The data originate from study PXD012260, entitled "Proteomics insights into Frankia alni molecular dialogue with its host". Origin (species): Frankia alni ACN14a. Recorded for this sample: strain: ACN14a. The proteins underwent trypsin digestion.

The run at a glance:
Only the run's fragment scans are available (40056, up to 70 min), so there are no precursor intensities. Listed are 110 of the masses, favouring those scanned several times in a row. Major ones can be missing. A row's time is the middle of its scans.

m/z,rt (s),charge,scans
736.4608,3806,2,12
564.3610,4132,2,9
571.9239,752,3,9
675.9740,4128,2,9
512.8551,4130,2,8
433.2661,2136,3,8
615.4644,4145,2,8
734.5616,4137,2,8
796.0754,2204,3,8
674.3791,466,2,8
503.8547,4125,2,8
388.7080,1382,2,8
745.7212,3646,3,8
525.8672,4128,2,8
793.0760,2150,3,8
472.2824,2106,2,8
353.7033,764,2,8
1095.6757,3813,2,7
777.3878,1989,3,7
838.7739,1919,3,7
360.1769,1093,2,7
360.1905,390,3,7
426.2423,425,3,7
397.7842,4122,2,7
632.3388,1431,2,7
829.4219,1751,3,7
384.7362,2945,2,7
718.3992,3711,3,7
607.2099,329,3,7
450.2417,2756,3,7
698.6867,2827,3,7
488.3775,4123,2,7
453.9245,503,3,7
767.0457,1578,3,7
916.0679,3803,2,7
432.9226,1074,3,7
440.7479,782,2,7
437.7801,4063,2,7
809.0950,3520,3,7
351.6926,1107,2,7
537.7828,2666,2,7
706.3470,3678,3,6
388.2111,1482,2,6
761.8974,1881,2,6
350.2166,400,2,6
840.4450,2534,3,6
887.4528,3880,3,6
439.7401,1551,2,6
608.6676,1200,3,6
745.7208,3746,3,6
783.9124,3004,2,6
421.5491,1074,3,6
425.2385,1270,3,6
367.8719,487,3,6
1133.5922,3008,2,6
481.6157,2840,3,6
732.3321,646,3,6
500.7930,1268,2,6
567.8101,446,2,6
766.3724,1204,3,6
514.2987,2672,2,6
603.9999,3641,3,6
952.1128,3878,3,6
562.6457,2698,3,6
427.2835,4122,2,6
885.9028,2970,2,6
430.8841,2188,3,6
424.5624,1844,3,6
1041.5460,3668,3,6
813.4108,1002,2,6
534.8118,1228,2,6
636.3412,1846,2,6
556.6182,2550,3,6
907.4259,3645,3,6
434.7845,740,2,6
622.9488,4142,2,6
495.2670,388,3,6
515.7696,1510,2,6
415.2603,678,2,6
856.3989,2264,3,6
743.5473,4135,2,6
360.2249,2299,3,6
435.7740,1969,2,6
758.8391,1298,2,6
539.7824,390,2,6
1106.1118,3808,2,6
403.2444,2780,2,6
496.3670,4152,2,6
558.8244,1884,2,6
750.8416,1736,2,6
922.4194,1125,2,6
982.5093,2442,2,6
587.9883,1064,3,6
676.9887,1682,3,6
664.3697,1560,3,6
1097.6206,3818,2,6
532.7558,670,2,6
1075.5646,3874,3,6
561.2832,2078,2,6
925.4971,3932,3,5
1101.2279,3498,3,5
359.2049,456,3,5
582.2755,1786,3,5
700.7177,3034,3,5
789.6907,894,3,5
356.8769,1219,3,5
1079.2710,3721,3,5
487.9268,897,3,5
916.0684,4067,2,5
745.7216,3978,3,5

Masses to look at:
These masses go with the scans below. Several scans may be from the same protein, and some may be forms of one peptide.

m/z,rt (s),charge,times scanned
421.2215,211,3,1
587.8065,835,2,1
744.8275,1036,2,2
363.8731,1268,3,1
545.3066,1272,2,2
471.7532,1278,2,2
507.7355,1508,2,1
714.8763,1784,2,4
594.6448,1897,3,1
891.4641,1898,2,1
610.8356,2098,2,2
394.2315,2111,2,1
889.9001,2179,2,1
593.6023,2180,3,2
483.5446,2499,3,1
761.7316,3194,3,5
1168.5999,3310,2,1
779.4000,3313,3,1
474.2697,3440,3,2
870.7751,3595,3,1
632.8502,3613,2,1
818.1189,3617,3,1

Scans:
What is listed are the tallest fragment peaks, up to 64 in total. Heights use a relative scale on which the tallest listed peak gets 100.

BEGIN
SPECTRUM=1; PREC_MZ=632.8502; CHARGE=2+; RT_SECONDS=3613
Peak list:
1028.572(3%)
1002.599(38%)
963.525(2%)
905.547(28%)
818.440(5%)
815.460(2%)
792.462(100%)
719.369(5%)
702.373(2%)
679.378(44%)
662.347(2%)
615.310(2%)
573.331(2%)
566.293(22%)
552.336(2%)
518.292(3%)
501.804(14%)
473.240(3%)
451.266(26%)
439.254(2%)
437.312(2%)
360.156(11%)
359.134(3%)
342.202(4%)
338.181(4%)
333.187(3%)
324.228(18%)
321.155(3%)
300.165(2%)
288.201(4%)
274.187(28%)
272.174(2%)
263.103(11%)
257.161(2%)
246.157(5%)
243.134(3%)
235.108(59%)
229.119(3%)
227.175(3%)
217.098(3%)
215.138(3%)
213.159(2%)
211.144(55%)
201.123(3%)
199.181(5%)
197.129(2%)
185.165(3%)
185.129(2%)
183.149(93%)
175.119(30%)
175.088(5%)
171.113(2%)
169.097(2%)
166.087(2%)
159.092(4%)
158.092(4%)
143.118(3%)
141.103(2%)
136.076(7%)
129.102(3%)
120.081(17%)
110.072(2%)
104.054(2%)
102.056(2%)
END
Best candidate: DFPILIDLYR (0.99)
Source protein: NAD/mycothiol-dependent formaldehyde dehydrogenase (MD-FALDH) (FRAAL2245, Q0RNJ4)
Annotated peaks:
175.119,y1
338.181,y2
451.266,y3
566.293,y4
679.378,y5
792.462,y6
905.547,y7
1002.599,y8
501.804,y8²⁺
263.103,b2
360.156,b3
473.240,b4
158.092,y1-NH3
321.155,y2-NH3
662.347,y5-NH3
235.108,a2
183.149,internal-PI-CO
199.181,internal-IL-CO
201.123,internal-ID-CO
211.144,internal-PI
227.175,internal-IL
229.119,internal-ID
324.228,internal-PIL
342.202,internal-LID
437.312,internal-PILI
552.336,internal-PILID
120.081,F immonium
136.076,Y immonium

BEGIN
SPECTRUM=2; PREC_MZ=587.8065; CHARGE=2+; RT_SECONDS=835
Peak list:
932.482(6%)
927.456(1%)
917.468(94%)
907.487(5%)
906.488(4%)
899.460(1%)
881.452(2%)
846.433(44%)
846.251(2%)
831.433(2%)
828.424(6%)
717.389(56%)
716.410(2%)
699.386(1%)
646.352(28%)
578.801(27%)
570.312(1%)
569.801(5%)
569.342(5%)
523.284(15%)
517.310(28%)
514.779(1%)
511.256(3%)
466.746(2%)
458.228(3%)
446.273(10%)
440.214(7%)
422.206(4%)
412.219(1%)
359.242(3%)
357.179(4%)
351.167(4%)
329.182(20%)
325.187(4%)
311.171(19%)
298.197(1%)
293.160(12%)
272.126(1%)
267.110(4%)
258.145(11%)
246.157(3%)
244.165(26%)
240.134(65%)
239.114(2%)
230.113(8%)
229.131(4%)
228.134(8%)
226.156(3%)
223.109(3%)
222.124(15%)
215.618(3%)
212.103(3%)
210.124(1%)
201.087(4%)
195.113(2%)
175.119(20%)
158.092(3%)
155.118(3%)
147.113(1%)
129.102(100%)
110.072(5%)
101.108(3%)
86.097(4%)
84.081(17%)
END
Best candidate: EKAEAEASLAR (0.99)
Source protein: Peptide chain release factor 1 (prfA, Q0RDA0)
Annotated peaks:
175.119,y1
246.157,y2
359.242,y3
446.273,y4
517.310,y5
646.352,y6
717.389,y7
846.433,y8
917.468,y9
523.284,y10²⁺
258.145,b2
329.182,b3
458.228,b4
158.092,y1-NH3
229.131,y2-NH3
828.424,y8-H2O
899.460,y9-H2O
240.134,b2-H2O
311.171,b3-H2O
440.214,b4-H2O
511.256,b5-H2O
578.801,precursor-H2O²⁺
201.087,internal-AE
272.126,internal-AEA
84.081,K-NH3 immonium
86.097,L/I immonium
101.108,K immonium

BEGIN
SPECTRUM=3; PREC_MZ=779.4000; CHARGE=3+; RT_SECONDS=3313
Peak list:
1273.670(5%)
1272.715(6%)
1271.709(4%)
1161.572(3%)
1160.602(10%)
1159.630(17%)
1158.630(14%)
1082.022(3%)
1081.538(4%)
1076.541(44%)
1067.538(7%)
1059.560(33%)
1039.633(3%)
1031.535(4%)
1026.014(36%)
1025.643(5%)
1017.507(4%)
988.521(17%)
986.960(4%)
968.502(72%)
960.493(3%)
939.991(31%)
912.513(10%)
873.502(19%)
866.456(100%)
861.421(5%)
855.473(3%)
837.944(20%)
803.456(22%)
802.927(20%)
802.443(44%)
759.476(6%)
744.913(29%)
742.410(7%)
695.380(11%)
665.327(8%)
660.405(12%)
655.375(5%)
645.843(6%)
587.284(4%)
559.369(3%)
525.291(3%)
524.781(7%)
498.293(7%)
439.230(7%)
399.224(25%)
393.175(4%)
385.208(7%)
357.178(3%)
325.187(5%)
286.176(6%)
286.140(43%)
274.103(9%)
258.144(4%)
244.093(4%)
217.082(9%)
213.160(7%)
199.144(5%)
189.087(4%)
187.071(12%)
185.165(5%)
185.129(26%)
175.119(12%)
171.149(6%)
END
Best candidate: ALTDGFGADVVIEAVGRPETYR (0.99)
Source protein: NAD/mycothiol-dependent formaldehyde dehydrogenase (MD-FALDH) (FRAAL2245, Q0RNJ4)
Annotated peaks:
175.119,y1
439.230,y3
665.327,y5
524.781,y9²⁺
645.843,y11²⁺
695.380,y12²⁺
744.913,y13²⁺
837.944,y15²⁺
866.456,y16²⁺
939.991,y17²⁺
968.502,y18²⁺
1026.014,y19²⁺
1076.541,y20²⁺
185.129,b2
286.176,b3
1081.538,b21²⁺
861.421,y7-NH3
960.493,y8-NH3
1031.535,y9-NH3
1017.507,y19-NH3²⁺
1067.538,y20-H2O²⁺
587.284,b6-H2O
171.149,internal-VV-CO
185.165,internal-VI-CO
187.071,internal-AD
189.087,internal-TD-CO
199.144,internal-VV
213.160,internal-VI
217.082,internal-TD
244.093,internal-GAD
274.103,internal-TDG
286.140,internal-ADV
357.178,internal-EAVG
385.208,internal-ADVV

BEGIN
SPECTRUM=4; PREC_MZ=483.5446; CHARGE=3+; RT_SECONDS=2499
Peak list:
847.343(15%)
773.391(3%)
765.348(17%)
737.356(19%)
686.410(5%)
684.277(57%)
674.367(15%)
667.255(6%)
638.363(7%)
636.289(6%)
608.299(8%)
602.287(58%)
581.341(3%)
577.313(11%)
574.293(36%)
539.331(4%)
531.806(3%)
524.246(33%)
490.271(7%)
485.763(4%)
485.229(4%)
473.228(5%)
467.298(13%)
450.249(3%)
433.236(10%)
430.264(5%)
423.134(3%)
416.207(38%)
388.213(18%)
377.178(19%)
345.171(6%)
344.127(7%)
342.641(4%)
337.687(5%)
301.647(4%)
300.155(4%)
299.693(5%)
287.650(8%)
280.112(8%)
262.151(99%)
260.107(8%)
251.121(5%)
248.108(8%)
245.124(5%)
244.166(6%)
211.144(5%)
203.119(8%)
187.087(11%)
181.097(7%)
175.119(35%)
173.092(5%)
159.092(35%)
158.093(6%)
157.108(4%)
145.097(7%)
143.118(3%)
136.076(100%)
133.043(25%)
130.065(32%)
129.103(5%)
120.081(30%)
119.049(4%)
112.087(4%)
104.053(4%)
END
Best candidate: RGMAWYC(+57.02)FDSR (0.99)
Source protein: NAD/mycothiol-dependent formaldehyde dehydrogenase (MD-FALDH) (FRAAL2245, Q0RNJ4)
Annotated peaks:
175.119,y1
262.151,y2
377.178,y3
524.246,y4
684.277,y5
342.641,y5²⁺
847.343,y6
345.171,b3
416.207,b4
602.287,b5
301.647,b5²⁺
765.348,b6
157.108,y1-H2O
158.093,y1-NH3
245.124,y2-NH3
667.255,y5-NH3
388.213,a4
574.293,a5
737.356,a6
260.107,internal-GMA
423.134,internal-C(+57.02)FD
104.053,M immonium
112.087,R-NH3 immonium
120.081,F immonium
133.043,C(cam) immonium
136.076,Y immonium
159.092,W immonium

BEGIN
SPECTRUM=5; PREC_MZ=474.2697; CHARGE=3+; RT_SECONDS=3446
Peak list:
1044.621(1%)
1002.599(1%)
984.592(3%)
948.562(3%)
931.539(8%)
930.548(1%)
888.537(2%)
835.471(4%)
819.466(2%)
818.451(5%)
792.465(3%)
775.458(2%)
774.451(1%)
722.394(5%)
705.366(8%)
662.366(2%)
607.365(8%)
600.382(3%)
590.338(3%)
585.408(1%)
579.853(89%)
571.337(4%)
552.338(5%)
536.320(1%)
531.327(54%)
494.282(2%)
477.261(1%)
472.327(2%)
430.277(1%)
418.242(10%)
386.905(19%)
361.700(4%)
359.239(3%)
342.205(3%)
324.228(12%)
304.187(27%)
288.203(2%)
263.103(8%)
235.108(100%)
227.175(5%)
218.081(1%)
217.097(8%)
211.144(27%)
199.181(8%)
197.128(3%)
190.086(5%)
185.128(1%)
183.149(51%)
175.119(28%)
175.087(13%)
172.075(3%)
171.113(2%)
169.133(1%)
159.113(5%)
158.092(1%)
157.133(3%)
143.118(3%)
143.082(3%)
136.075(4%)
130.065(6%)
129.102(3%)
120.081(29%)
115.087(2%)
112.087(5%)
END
Relative to scan 1, the neutral mass is about 156.10 Da heavier. Shared peaks include scan 1's b2 and y1. Shifted by that mass: that scan's y2 to 494.282 (y3 here), y3 to 607.365 (y4 here), y4 to 722.394 (y5 here), y5 to 835.471 (y6 here), y6 to 948.562 (y7 here).
Best candidate: DFPILIDLYRR (0.99)
Source protein: NAD/mycothiol-dependent formaldehyde dehydrogenase (MD-FALDH) (FRAAL2245, Q0RNJ4)
Annotated peaks:
175.119,y1
494.282,y3
607.365,y4
304.187,y4²⁺
722.394,y5
361.700,y5²⁺
835.471,y6
418.242,y6²⁺
948.562,y7
531.327,y8²⁺
579.853,y9²⁺
386.905,y9³⁺
263.103,b2
158.092,y1-NH3
477.261,y3-NH3
590.338,y4-NH3
705.366,y5-NH3
818.451,y6-NH3
930.548,y7-H2O
931.539,y7-NH3
1044.621,y8-NH3
571.337,y9-NH3²⁺
235.108,a2
183.149,internal-PI-CO
199.181,internal-IL-CO
211.144,internal-PI
227.175,internal-IL
324.228,internal-PIL
342.205,internal-LID
552.338,internal-PILID
112.087,R-NH3 immonium
120.081,F immonium
136.075,Y immonium

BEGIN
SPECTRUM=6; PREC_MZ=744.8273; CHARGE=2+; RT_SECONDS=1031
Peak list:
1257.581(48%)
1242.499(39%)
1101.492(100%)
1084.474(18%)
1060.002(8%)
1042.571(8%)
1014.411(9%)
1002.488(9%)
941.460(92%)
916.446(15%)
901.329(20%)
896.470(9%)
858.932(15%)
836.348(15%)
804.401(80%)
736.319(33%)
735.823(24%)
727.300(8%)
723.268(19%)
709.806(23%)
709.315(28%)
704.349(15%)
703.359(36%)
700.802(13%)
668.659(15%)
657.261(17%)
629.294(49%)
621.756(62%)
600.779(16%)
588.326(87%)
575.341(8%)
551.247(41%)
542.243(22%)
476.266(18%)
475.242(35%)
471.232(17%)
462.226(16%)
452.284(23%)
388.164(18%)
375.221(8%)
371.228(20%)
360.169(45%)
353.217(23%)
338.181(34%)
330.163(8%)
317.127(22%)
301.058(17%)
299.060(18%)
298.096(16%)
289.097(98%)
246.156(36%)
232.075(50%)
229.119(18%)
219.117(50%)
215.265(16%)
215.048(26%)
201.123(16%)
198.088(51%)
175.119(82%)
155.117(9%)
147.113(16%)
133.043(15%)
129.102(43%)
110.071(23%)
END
Best candidate: AC(+57.02)GVC(+57.02)HTDLHYR (0.99)
Source protein: NAD/mycothiol-dependent formaldehyde dehydrogenase (MD-FALDH) (FRAAL2245, Q0RNJ4)
Annotated peaks:
175.119,y1
338.181,y2
475.242,y3
588.326,y4
703.359,y5
804.401,y6
941.460,y7
471.232,y7²⁺
1101.492,y8
551.247,y8²⁺
600.779,y9²⁺
1257.581,y10
629.294,y10²⁺
709.315,y11²⁺
232.075,b2
289.097,b3
388.164,b4
901.329,b8
1014.411,b9
462.226,y7-H2O²⁺
542.243,y8-H2O²⁺
700.802,y11-NH3²⁺
360.169,a4
735.823,precursor-H2O²⁺
736.319,precursor-NH3²⁺
201.123,internal-DL-CO
229.119,internal-DL
298.096,internal-C(+57.02)H
317.127,internal-C(+57.02)GV
330.163,internal-TDL
110.071,H immonium
133.043,C(cam) immonium

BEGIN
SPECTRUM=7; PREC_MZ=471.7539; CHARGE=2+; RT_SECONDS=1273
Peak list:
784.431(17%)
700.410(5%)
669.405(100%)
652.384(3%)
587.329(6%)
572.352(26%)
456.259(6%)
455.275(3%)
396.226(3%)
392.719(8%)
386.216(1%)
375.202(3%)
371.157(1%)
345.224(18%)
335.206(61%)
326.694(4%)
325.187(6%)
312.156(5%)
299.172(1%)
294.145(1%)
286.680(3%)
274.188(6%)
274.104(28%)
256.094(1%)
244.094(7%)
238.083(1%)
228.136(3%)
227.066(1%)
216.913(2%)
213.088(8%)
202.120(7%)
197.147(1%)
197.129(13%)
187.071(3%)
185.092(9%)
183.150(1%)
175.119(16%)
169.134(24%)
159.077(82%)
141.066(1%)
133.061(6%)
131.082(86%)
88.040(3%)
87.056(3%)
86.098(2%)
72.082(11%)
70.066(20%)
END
Best candidate: SADPVQAVR (0.99)
Source protein: NAD/mycothiol-dependent formaldehyde dehydrogenase (MD-FALDH) (FRAAL2245, Q0RNJ4)
Annotated peaks:
175.119,y1
274.188,y2
345.224,y3
572.352,y5
286.680,y5²⁺
669.405,y6
335.206,y6²⁺
784.431,y7
392.719,y7²⁺
159.077,b2
274.104,b3
371.157,b4
455.275,y4-H2O
456.259,y4-NH3
652.384,y6-NH3
326.694,y6-NH3²⁺
141.066,b2-H2O
256.094,b3-H2O
131.082,a2
169.134,internal-PV-CO
185.092,internal-DP-CO
187.071,internal-AD
197.129,internal-PV
213.088,internal-DP
228.136,internal-VQ
299.172,internal-VQA
312.156,internal-DPV
325.187,internal-PVQ
396.226,internal-PVQA
70.066,P immonium
72.082,V immonium
88.040,D immonium

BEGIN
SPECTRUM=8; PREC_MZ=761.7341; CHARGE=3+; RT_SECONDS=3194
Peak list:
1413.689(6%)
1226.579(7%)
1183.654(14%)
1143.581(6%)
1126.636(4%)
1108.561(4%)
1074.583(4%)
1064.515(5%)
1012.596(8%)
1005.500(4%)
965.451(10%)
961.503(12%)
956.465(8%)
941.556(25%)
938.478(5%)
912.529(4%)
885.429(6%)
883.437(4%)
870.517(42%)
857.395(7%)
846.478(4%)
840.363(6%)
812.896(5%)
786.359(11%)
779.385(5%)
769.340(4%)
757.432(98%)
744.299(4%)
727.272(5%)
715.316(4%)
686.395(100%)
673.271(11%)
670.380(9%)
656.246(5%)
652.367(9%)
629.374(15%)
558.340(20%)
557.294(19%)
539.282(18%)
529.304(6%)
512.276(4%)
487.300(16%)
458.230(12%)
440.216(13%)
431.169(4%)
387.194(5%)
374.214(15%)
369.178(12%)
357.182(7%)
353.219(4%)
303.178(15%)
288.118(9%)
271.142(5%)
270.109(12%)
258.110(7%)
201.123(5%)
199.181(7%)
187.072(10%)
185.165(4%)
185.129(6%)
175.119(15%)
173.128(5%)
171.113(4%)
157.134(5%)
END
Best candidate: GETVAVIGC(+57.02)GGVGNAAIAGAAIAGAR (0.99)
Source protein: NAD/mycothiol-dependent formaldehyde dehydrogenase (MD-FALDH) (FRAAL2245, Q0RNJ4)
Annotated peaks:
175.119,y1
303.178,y3
374.214,y4
487.300,y5
558.340,y6
629.374,y7
686.395,y8
757.432,y9
870.517,y10
941.556,y11
1012.596,y12
1126.636,y13
1183.654,y14
187.072,b2
288.118,b3
458.230,b5
557.294,b6
670.380,b7
1413.689,b16
270.109,b3-H2O
369.178,b4-H2O
440.216,b5-H2O
539.282,b6-H2O
652.367,b7-H2O
157.134,internal-AI-CO
171.113,internal-VA
173.128,internal-TV-CO
185.129,internal-AI
201.123,internal-TV
271.142,internal-VGN
Apparently also in the isolation window: IITHPNFNGNTLDNDIMLIK, 3+, precursor 761.73. Ions: y7 846.478, y8 961.503, y9 1074.583, b10 1108.561

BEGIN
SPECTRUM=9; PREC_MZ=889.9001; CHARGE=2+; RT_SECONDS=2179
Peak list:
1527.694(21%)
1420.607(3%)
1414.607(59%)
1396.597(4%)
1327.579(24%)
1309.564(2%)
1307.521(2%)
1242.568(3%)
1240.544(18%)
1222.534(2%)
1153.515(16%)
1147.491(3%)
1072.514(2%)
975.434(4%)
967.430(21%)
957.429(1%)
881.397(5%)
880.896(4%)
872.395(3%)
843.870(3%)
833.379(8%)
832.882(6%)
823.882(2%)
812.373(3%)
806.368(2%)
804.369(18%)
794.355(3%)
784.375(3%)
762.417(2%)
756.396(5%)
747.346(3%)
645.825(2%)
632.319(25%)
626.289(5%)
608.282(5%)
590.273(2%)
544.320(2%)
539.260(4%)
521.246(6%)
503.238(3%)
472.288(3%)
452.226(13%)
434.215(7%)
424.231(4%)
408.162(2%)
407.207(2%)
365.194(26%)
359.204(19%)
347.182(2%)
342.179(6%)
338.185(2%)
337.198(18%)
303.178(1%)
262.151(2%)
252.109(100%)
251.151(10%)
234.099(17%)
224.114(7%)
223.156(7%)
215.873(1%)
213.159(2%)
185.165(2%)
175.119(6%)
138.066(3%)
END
Best candidate: GGHLSSSWYGDC(+57.02)LPSR (0.99)
Source protein: NAD/mycothiol-dependent formaldehyde dehydrogenase (MD-FALDH) (FRAAL2245, Q0RNJ4)
Annotated peaks:
175.119,y1
262.151,y2
359.204,y3
472.288,y4
632.319,y5
747.346,y6
804.369,y7
967.430,y8
1153.515,y9
1240.544,y10
1327.579,y11
1414.607,y12
1527.694,y13
832.882,y14²⁺
252.109,b3
365.194,b4
452.226,b5
539.260,b6
626.289,b7
812.373,b8
975.434,b9
1147.491,b11
1307.521,b12
1420.607,b13
342.179,y3-NH3
1222.534,y10-H2O
1309.564,y11-H2O
1396.597,y12-H2O
823.882,y14-H2O²⁺
234.099,b3-H2O
347.182,b4-H2O
434.215,b5-H2O
521.246,b6-H2O
608.282,b7-H2O
794.355,b8-H2O
957.429,b9-H2O
224.114,a3
337.198,a4
424.231,a5
784.375,a8
880.896,precursor-H2O²⁺
223.156,internal-HL-CO
251.151,internal-HL
338.185,internal-HLS
833.379,y14²⁺+i
881.397,precursor-H2O²⁺+i

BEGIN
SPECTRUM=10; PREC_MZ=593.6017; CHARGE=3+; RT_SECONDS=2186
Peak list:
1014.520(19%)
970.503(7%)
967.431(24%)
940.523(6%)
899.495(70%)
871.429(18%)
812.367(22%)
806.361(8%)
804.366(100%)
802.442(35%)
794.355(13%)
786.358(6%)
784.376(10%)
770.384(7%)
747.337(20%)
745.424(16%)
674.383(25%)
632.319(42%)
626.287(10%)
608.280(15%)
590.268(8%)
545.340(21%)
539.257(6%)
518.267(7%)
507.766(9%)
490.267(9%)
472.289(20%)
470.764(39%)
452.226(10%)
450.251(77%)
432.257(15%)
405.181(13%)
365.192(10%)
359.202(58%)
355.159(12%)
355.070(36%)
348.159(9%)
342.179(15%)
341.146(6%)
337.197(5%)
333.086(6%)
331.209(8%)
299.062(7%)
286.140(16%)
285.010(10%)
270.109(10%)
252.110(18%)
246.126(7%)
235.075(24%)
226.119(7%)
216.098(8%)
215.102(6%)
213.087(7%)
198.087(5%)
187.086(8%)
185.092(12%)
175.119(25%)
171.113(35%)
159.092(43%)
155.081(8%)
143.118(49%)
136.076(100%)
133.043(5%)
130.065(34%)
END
Same neutral mass as scan 9, at another charge and at about the same time. Shared peaks include scan 9's b8, y1, y3, y4, y5, y6, y7 and y8.
Best candidate: GGHLSSSWYGDC(+57.02)LPSR (0.99)
Source protein: NAD/mycothiol-dependent formaldehyde dehydrogenase (MD-FALDH) (FRAAL2245, Q0RNJ4)
Annotated peaks:
175.119,y1
359.202,y3
472.289,y4
632.319,y5
747.337,y6
804.366,y7
967.431,y8
252.110,b3
365.192,b4
452.226,b5
539.257,b6
626.287,b7
812.367,b8
342.179,y3-NH3
786.358,y7-H2O
608.280,b7-H2O
794.355,b8-H2O
337.197,a4
784.376,a8
185.092,internal-PS
333.086,internal-GDC(+57.02)
133.043,C(cam) immonium
136.076,Y immonium
159.092,W immonium
Apparently also in the isolation window: AVDPGAELTGVR, 2+, precursor 592.82. Ions: b2 171.113, b3 286.140, y3 331.209, y4 432.257, y5 545.340, y6 674.383, y7 745.424, y8 802.442, y9 899.495, y10 1014.520

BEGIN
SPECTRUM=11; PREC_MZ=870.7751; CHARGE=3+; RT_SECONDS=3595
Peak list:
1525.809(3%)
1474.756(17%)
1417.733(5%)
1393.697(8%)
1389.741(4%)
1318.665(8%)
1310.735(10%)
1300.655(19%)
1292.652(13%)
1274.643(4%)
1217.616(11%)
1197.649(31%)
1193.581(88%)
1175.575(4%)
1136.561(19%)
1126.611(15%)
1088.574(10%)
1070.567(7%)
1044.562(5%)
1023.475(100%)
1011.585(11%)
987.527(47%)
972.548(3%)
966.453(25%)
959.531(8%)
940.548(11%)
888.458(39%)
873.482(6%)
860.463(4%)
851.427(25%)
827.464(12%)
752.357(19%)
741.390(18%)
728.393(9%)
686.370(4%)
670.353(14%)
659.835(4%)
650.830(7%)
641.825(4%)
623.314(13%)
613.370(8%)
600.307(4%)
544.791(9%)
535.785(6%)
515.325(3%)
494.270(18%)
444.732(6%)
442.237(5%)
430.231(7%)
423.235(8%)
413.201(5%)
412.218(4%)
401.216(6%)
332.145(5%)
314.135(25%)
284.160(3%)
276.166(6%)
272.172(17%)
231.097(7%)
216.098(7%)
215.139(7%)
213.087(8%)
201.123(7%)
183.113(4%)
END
Best candidate: GRLDLDAFVTETVGIGDVEEAFTR (0.99)
Source protein: NAD/mycothiol-dependent formaldehyde dehydrogenase (MD-FALDH) (FRAAL2245, Q0RNJ4)
Annotated peaks:
276.166,y2
423.235,y3
494.270,y4
623.314,y5
752.357,y6
851.427,y7
966.453,y8
1023.475,y9
1136.561,y10
1193.581,y11
1292.652,y12
1393.697,y13
442.237,b4
670.353,b6
741.390,b7
888.458,b8
444.732,b8²⁺
987.527,b9
1088.574,b10
544.791,b10²⁺
1217.616,b11
1318.665,b12
659.835,b12²⁺
1417.733,b13
1474.756,b14
1175.575,y11-H2O
1274.643,y12-H2O
1070.567,b10-H2O
535.785,b10-H2O²⁺
600.307,b11-H2O²⁺
1300.655,b12-H2O
650.830,b12-H2O²⁺
860.463,a8
959.531,a9
1389.741,a13
183.113,internal-VT-H2O
201.123,internal-VT
213.087,internal-TE-H2O
231.097,internal-TE
314.135,internal-TET-H2O
332.145,internal-TET

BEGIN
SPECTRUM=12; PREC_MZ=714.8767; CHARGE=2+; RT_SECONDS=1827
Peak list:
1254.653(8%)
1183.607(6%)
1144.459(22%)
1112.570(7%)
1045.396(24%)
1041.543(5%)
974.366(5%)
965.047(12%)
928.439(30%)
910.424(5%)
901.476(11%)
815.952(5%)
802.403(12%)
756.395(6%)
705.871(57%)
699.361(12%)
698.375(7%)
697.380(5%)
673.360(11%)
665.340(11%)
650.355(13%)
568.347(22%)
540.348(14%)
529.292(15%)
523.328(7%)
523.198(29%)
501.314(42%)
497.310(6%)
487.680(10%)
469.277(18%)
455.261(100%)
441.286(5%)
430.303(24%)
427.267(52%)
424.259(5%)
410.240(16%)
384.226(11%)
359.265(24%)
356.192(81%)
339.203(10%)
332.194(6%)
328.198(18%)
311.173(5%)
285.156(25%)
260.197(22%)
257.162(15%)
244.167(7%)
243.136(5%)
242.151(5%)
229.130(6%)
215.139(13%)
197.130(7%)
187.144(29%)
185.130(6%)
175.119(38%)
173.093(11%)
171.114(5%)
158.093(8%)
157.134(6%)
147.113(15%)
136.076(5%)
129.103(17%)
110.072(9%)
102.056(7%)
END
Best candidate: ELERVEGDLAAAR (0.99)
Source protein: Peptide chain release factor 1 (prfA, Q0RDA0)
Annotated peaks:
175.119,y1
501.314,y5
673.360,y7
802.403,y8
901.476,y9
529.292,y10²⁺
650.355,y12²⁺
243.136,b2
756.395,b6
928.439,b8
1112.570,b10
1183.607,b11
1254.653,b12
158.093,y1-NH3
229.130,y2-NH3
910.424,b8-H2O
102.056,a1
215.139,a2
705.871,precursor-H2O²⁺

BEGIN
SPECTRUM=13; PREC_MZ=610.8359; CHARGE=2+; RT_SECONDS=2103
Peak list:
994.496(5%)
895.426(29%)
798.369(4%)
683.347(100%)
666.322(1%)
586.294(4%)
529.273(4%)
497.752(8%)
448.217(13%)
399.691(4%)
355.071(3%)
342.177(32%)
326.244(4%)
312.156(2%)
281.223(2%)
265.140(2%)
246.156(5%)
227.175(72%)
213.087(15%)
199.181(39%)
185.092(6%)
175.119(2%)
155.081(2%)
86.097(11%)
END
Best candidate: IIVPDPGPGEAR (0.99)
Source protein: NAD/mycothiol-dependent formaldehyde dehydrogenase (MD-FALDH) (FRAAL2245, Q0RNJ4)
Annotated peaks:
175.119,y1
246.156,y2
529.273,y5
586.294,y6
683.347,y7
342.177,y7²⁺
798.369,y8
399.691,y8²⁺
895.426,y9
448.217,y9²⁺
994.496,y10
497.752,y10²⁺
227.175,b2
326.244,b3
666.322,y7-NH3
199.181,a2
155.081,internal-PG
185.092,internal-PD-CO
213.087,internal-PD
312.156,internal-VPD
86.097,L/I immonium

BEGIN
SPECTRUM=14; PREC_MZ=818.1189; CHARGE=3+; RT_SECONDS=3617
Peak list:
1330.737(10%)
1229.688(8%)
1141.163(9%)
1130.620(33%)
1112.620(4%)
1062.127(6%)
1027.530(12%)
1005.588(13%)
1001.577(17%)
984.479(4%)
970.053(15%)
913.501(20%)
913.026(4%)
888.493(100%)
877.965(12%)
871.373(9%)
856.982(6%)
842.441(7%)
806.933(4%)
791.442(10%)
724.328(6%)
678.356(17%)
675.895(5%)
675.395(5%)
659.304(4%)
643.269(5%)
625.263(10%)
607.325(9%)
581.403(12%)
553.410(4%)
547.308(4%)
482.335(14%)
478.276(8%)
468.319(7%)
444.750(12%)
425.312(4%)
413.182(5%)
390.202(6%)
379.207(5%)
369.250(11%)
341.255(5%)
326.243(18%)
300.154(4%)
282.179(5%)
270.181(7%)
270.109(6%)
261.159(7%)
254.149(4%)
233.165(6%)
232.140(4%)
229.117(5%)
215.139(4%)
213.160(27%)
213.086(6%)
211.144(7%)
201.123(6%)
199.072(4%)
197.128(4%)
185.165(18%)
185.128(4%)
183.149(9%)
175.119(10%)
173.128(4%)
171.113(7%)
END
Best candidate: LVLVGVPDPTMTVELPLAEVFGR (0.99)
Source protein: NAD/mycothiol-dependent formaldehyde dehydrogenase (MD-FALDH) (FRAAL2245, Q0RNJ4)
Annotated peaks:
175.119,y1
232.140,y2
379.207,y3
478.276,y4
607.325,y5
678.356,y6
791.442,y7
888.493,y8
444.750,y8²⁺
1001.577,y9
1130.620,y10
1229.688,y11
1330.737,y12
213.160,b2
326.243,b3
425.312,b4
482.335,b5
581.403,b6
185.165,a2
553.410,a6
173.128,internal-TV-CO
183.149,internal-LP-CO
185.128,internal-LA
197.128,internal-VP
201.123,internal-TV
211.144,internal-LP
213.086,internal-PD
229.117,internal-VE
254.149,internal-GVP
270.181,internal-LVG
282.179,internal-PLA
300.154,internal-AEV
369.250,internal-VLVG
659.304,internal-PTMTVE

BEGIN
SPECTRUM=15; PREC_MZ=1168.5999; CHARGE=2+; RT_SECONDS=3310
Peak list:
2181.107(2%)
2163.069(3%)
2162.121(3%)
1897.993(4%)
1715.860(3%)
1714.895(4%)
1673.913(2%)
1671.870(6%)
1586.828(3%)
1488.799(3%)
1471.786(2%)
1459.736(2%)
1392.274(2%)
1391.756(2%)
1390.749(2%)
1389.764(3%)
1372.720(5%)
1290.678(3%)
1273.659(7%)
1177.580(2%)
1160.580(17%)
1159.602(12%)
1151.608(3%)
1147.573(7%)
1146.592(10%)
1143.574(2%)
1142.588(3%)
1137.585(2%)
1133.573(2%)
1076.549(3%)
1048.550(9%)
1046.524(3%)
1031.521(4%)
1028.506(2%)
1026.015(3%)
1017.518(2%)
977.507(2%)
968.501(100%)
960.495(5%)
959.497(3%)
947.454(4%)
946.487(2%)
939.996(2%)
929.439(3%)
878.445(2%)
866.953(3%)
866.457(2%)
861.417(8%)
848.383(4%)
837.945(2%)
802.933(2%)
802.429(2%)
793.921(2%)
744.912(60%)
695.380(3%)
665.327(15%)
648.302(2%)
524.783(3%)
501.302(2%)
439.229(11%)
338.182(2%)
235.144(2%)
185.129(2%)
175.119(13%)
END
Same neutral mass as scan 3, at another charge and at about the same time. Shared peaks include that scan's y12²⁺, y13²⁺, y15²⁺, y16²⁺, y17²⁺, y18²⁺, y19²⁺ and y20²⁺.
Best candidate: ALTDGFGADVVIEAVGRPETYR (0.99)
Source protein: NAD/mycothiol-dependent formaldehyde dehydrogenase (MD-FALDH) (FRAAL2245, Q0RNJ4)
Annotated peaks:
175.119,y1
338.182,y2
439.229,y3
665.327,y5
878.445,y7
977.507,y8
1048.550,y9
1177.580,y10
1290.678,y11
1389.764,y12
695.380,y12²⁺
1488.799,y13
744.912,y13²⁺
802.429,y14²⁺
837.945,y15²⁺
866.457,y16²⁺
939.996,y17²⁺
968.501,y18²⁺
1026.015,y19²⁺
1076.549,y20²⁺
185.129,b2
848.383,b9
947.454,b10
1046.524,b11
1159.602,b12
1671.870,b17
1897.993,b19
648.302,y5-NH3
861.417,y7-NH3
959.497,y8-H2O
960.495,y8-NH3
1031.521,y9-NH3
1160.580,y10-NH3
1273.659,y11-NH3
1372.720,y12-NH3
1471.786,y13-NH3
1586.828,y14-NH3
793.921,y14-NH3²⁺
1714.895,y16-NH3
1017.518,y19-NH3²⁺
929.439,b10-H2O
1028.506,b11-H2O
802.933,y14²⁺+i
866.953,y16²⁺+i

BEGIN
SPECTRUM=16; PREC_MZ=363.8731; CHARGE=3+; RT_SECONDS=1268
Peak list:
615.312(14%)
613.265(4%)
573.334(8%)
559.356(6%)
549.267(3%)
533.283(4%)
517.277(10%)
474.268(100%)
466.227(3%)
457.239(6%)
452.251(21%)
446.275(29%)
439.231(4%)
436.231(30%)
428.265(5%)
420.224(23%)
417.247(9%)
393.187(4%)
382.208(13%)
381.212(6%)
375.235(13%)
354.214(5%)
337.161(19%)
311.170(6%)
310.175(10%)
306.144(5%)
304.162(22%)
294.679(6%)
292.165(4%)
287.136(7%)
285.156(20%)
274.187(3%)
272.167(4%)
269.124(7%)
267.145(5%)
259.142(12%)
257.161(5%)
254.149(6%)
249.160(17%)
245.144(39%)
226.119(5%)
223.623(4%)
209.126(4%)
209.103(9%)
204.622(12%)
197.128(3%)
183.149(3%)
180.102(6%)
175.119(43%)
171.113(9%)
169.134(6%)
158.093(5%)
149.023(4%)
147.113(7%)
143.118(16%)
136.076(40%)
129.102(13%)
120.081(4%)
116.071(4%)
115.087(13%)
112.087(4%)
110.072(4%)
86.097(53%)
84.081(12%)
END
Best candidate: YKGAPVGLER (0.99)
Source protein: NAD/mycothiol-dependent formaldehyde dehydrogenase (MD-FALDH) (FRAAL2245, Q0RNJ4)
Annotated peaks:
175.119,y1
304.162,y2
417.247,y3
209.126,y3²⁺
474.268,y4
573.334,y5
292.165,b2
420.224,b4
517.277,b5
259.142,b5²⁺
158.093,y1-NH3
287.136,y2-NH3
457.239,y4-NH3
143.118,internal-GL-CO
169.134,internal-PV-CO
171.113,internal-GL
197.128,internal-PV
226.119,internal-GAP
254.149,internal-PVG
257.161,internal-KGA
354.214,internal-KGAP
84.081,K-NH3 immonium
86.097,L/I immonium
112.087,R-NH3 immonium
136.076,Y immonium
Apparently also in the isolation window: AHQVPLATVR, 3+, precursor 364.55. Ions: b2 209.103, y2 274.187, b3 337.161, y3 375.235, b4 436.231, y4 446.275, b5 533.283, y5 559.356

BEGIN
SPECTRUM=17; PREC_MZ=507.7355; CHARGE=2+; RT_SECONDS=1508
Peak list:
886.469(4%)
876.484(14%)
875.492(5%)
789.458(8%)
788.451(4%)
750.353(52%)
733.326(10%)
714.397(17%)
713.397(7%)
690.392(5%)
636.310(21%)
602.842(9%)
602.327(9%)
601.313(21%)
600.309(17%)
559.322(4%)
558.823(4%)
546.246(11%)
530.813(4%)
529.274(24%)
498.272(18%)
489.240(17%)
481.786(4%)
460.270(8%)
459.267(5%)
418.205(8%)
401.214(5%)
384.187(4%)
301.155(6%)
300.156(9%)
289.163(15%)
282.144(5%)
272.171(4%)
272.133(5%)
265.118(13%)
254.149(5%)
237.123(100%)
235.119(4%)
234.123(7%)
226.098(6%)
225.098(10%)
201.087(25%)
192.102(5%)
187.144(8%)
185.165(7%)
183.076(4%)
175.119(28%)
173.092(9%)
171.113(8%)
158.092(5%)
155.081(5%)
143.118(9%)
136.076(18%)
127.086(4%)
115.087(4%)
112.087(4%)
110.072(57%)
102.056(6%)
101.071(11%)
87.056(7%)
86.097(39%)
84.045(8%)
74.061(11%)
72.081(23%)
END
Best candidate: TYNFAENR (0.99)
Source protein: Peptide chain release factor 1 (prfA, Q0RDA0)
Annotated peaks:
175.119,y1
289.163,y2
418.205,y3
489.240,y4
636.310,y5
750.353,y6
265.118,b2
158.092,y1-NH3
272.133,y2-NH3
733.326,y6-NH3
74.061,a1
237.123,a2
84.045,E-H2O immonium
87.056,N immonium
102.056,E immonium
112.087,R-NH3 immonium
136.076,Y immonium

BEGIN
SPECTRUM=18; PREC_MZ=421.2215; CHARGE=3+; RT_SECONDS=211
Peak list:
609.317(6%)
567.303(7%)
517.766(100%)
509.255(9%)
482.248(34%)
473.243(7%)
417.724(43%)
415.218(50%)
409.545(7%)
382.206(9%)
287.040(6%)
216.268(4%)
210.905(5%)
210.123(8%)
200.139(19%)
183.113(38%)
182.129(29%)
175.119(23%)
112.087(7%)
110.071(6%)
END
Best candidate: QVAEAHASHRR (0.99)
Source protein: Heat shock protein hspR (FRAAL6642, Q0RBC1)
Annotated peaks:
175.119,y1
382.206,y6²⁺
417.724,y7²⁺
482.248,y8²⁺
517.766,y9²⁺
567.303,y10²⁺
609.317,y5-NH3
473.243,y8-H2O²⁺
509.255,y9-NH3²⁺
210.123,b2-H2O
200.139,a2
415.218,precursor-H2O³⁺
110.071,H immonium
112.087,R-NH3 immonium

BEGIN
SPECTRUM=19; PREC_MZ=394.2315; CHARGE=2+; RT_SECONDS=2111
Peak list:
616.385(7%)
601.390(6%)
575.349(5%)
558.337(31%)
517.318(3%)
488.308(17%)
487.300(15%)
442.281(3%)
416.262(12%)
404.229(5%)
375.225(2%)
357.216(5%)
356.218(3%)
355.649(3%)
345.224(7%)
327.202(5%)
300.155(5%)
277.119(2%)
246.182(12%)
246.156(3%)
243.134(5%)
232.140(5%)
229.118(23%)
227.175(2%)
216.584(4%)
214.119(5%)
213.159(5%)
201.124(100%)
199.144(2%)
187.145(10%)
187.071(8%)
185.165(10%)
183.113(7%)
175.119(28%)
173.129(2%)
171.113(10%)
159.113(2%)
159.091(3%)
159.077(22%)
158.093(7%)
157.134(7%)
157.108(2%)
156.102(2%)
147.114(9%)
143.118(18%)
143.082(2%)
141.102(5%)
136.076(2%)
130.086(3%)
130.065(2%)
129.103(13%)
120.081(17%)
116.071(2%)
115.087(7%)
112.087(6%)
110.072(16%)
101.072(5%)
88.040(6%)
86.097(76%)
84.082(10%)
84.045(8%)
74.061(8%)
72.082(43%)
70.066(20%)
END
Best candidate: DAILEVK (0.99)
Source protein: Peptide chain release factor 1 (prfA, Q0RDA0)
Annotated peaks:
147.114,y1
246.182,y2
375.225,y3
488.308,y4
601.390,y5
187.071,b2
300.155,b3
129.103,y1-H2O
130.086,y1-NH3
357.216,y3-H2O
88.040,a1
159.077,a2
356.218,internal-ILE
72.082,V immonium
84.045,E-H2O immonium
84.082,K-NH3 immonium
86.097,L/I immonium
Apparently also in the isolation window: DIAAAIGR, 2+, precursor 393.73. Ions: y1 175.119, b2 229.118, y2 232.140, y3 345.224, y4 416.262, y5 487.300, y6 558.337

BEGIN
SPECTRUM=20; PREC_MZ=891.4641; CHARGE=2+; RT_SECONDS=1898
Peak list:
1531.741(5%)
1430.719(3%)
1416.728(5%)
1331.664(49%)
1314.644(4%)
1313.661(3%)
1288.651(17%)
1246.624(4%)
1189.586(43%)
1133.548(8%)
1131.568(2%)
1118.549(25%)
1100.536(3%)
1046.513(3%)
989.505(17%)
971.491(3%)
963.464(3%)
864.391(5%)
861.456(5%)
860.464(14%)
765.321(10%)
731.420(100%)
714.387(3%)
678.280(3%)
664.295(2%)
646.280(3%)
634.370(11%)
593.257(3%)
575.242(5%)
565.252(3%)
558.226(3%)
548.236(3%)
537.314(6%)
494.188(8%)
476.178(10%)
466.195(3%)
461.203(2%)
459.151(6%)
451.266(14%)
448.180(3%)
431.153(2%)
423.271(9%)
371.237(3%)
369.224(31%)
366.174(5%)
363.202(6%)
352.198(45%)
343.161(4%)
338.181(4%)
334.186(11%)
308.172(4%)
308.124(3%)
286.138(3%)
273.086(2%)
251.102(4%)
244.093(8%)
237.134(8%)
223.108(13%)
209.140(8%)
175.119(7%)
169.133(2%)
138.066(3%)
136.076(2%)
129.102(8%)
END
Best candidate: ITHVPTGLVVSC(+57.02)QNEK (0.90)
Source protein: Peptide chain release factor 1 (prfA, Q0RDA0)
Annotated peaks:
678.280,y5
765.321,y6
864.391,y7
963.464,y8
1133.548,y10
1331.664,y12
1430.719,y13
352.198,b3
451.266,b4
129.102,y1-H2O
1313.661,y12-H2O
1314.644,y12-NH3
334.186,b3-H2O
423.271,a4
338.181,internal-THV
Apparently also in the isolation window: SYGGEVAEEEPPPAPPR, 2+, precursor 891.42. Ions: y1 175.119, b2 251.102, b3 308.124, y3 369.224, b5 494.188, y5 537.314, b6 593.257, y6 634.370, b7 664.295, y7 731.420, y8 860.464, y9 989.505, y10 1118.549, y11 1189.586, y12 1288.651, y15 1531.741

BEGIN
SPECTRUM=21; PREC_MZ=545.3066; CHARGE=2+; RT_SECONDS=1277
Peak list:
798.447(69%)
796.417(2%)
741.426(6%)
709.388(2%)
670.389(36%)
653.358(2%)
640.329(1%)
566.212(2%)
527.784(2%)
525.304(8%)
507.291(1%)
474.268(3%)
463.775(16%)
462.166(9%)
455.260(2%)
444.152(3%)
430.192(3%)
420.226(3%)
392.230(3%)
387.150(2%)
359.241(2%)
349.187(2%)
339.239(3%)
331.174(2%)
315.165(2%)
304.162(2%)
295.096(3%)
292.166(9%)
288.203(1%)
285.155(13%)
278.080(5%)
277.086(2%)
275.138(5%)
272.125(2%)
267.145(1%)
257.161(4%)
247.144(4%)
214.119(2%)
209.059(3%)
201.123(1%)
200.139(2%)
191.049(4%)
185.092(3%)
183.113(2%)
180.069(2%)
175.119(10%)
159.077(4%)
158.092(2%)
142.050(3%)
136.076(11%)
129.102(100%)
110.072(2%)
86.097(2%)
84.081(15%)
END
The same neutral mass as scan 16, at another charge and at about the same time. Recurring here: scan 16's b2, b4, y1, y2 and y4.
Best candidate: YKGAPVGLER (0.99)
Source protein: NAD/mycothiol-dependent formaldehyde dehydrogenase (MD-FALDH) (FRAAL2245, Q0RNJ4)
Annotated peaks:
175.119,y1
304.162,y2
474.268,y4
670.389,y6
741.426,y7
798.447,y8
463.775,y9²⁺
292.166,b2
349.187,b3
420.226,b4
158.092,y1-NH3
653.358,y6-NH3
455.260,y9-NH3²⁺
275.138,b2-NH3
331.174,b3-H2O
392.230,a4
257.161,internal-KGA
84.081,K-NH3 immonium
86.097,L/I immonium
136.076,Y immonium

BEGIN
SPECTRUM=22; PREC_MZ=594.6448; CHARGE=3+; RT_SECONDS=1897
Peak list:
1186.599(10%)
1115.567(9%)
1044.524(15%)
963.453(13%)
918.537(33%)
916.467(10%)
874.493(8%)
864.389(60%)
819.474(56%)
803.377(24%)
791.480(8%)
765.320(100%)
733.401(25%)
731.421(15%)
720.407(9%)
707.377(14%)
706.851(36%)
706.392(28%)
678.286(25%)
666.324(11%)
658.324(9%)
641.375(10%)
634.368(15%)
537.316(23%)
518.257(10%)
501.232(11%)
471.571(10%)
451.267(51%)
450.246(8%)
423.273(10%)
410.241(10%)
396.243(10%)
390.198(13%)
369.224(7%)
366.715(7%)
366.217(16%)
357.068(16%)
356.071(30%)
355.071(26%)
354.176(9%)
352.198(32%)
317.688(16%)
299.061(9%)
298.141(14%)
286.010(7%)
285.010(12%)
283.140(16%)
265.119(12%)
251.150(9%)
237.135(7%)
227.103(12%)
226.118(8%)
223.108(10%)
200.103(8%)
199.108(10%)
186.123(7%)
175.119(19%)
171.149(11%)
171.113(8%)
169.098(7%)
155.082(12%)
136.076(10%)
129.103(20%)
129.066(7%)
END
Same neutral mass as scan 20, in a different charge state and at about the same time. Shared peaks include scan 20's b3, b4, y5, y6, y7 and y8.
Best candidate: ITHVPTGLVVSC(+57.02)QNEK (0.99)
Source protein: Peptide chain release factor 1 (prfA, Q0RDA0)
Annotated peaks:
390.198,y3
518.257,y4
678.286,y5
765.320,y6
864.389,y7
963.453,y8
352.198,b3
451.267,b4
706.392,b7
819.474,b8
410.241,b8²⁺
918.537,b9
129.103,y1-H2O
501.232,y4-NH3
423.273,a4
791.480,a8
171.113,internal-GL
199.108,internal-PT
237.135,internal-HV

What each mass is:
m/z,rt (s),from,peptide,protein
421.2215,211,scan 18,QVAEAHASHRR,Heat shock protein hspR (Q0RBC1)
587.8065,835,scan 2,EKAEAEASLAR,prfA
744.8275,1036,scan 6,AC(+57.02)GVC(+57.02)HTDLHYR,NAD/mycothiol-dependent formaldehyde dehydrogenase (MD-FALDH) (Q0RNJ4)
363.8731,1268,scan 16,YKGAPVGLER,NAD/mycothiol-dependent formaldehyde dehydrogenase (MD-FALDH) (Q0RNJ4)
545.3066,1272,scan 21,YKGAPVGLER,NAD/mycothiol-dependent formaldehyde dehydrogenase (MD-FALDH) (Q0RNJ4)
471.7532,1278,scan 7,SADPVQAVR,NAD/mycothiol-dependent formaldehyde dehydrogenase (MD-FALDH) (Q0RNJ4)
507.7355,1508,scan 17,TYNFAENR,prfA
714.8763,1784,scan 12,ELERVEGDLAAAR,prfA
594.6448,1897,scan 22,ITHVPTGLVVSC(+57.02)QNEK,prfA
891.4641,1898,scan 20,ITHVPTGLVVSC(+57.02)QNEK,prfA
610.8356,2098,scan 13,IIVPDPGPGEAR,NAD/mycothiol-dependent formaldehyde dehydrogenase (MD-FALDH) (Q0RNJ4)
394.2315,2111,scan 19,DAILEVK,prfA
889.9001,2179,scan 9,GGHLSSSWYGDC(+57.02)LPSR,NAD/mycothiol-dependent formaldehyde dehydrogenase (MD-FALDH) (Q0RNJ4)
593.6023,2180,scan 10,GGHLSSSWYGDC(+57.02)LPSR,NAD/mycothiol-dependent formaldehyde dehydrogenase (MD-FALDH) (Q0RNJ4)
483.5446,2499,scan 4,RGMAWYC(+57.02)FDSR,NAD/mycothiol-dependent formaldehyde dehydrogenase (MD-FALDH) (Q0RNJ4)
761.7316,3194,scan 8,GETVAVIGC(+57.02)GGVGNAAIAGAAIAGAR,NAD/mycothiol-dependent formaldehyde dehydrogenase (MD-FALDH) (Q0RNJ4)
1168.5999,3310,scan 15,ALTDGFGADVVIEAVGRPETYR,NAD/mycothiol-dependent formaldehyde dehydrogenase (MD-FALDH) (Q0RNJ4)
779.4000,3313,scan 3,ALTDGFGADVVIEAVGRPETYR,NAD/mycothiol-dependent formaldehyde dehydrogenase (MD-FALDH) (Q0RNJ4)
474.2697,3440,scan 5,DFPILIDLYRR,NAD/mycothiol-dependent formaldehyde dehydrogenase (MD-FALDH) (Q0RNJ4)
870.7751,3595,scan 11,GRLDLDAFVTETVGIGDVEEAFTR,NAD/mycothiol-dependent formaldehyde dehydrogenase (MD-FALDH) (Q0RNJ4)
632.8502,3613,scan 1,DFPILIDLYR,NAD/mycothiol-dependent formaldehyde dehydrogenase (MD-FALDH) (Q0RNJ4)
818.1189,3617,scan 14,LVLVGVPDPTMTVELPLAEVFGR,NAD/mycothiol-dependent formaldehyde dehydrogenase (MD-FALDH) (Q0RNJ4)

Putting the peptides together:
- Scans 1, 3, 4, 5, 6, 7, 8, 9, 10, 11, 13, 14, 15, 16 and 21: 12 peptides of NAD/mycothiol-dependent formaldehyde dehydrogenase (MD-FALDH) (FRAAL2245, Q0RNJ4). These scans cover residues 4-25, 30-41, 93-103, 172-197, 225-255 and 267-340 of its 353 residues.
- Scans 2, 12, 17, 19, 20 and 22: 5 peptides of Peptide chain release factor 1 (prfA, Q0RDA0). These scans cover residues 56-68, 109-115, 250-265, 288-298 and 313-320 of its 362 residues.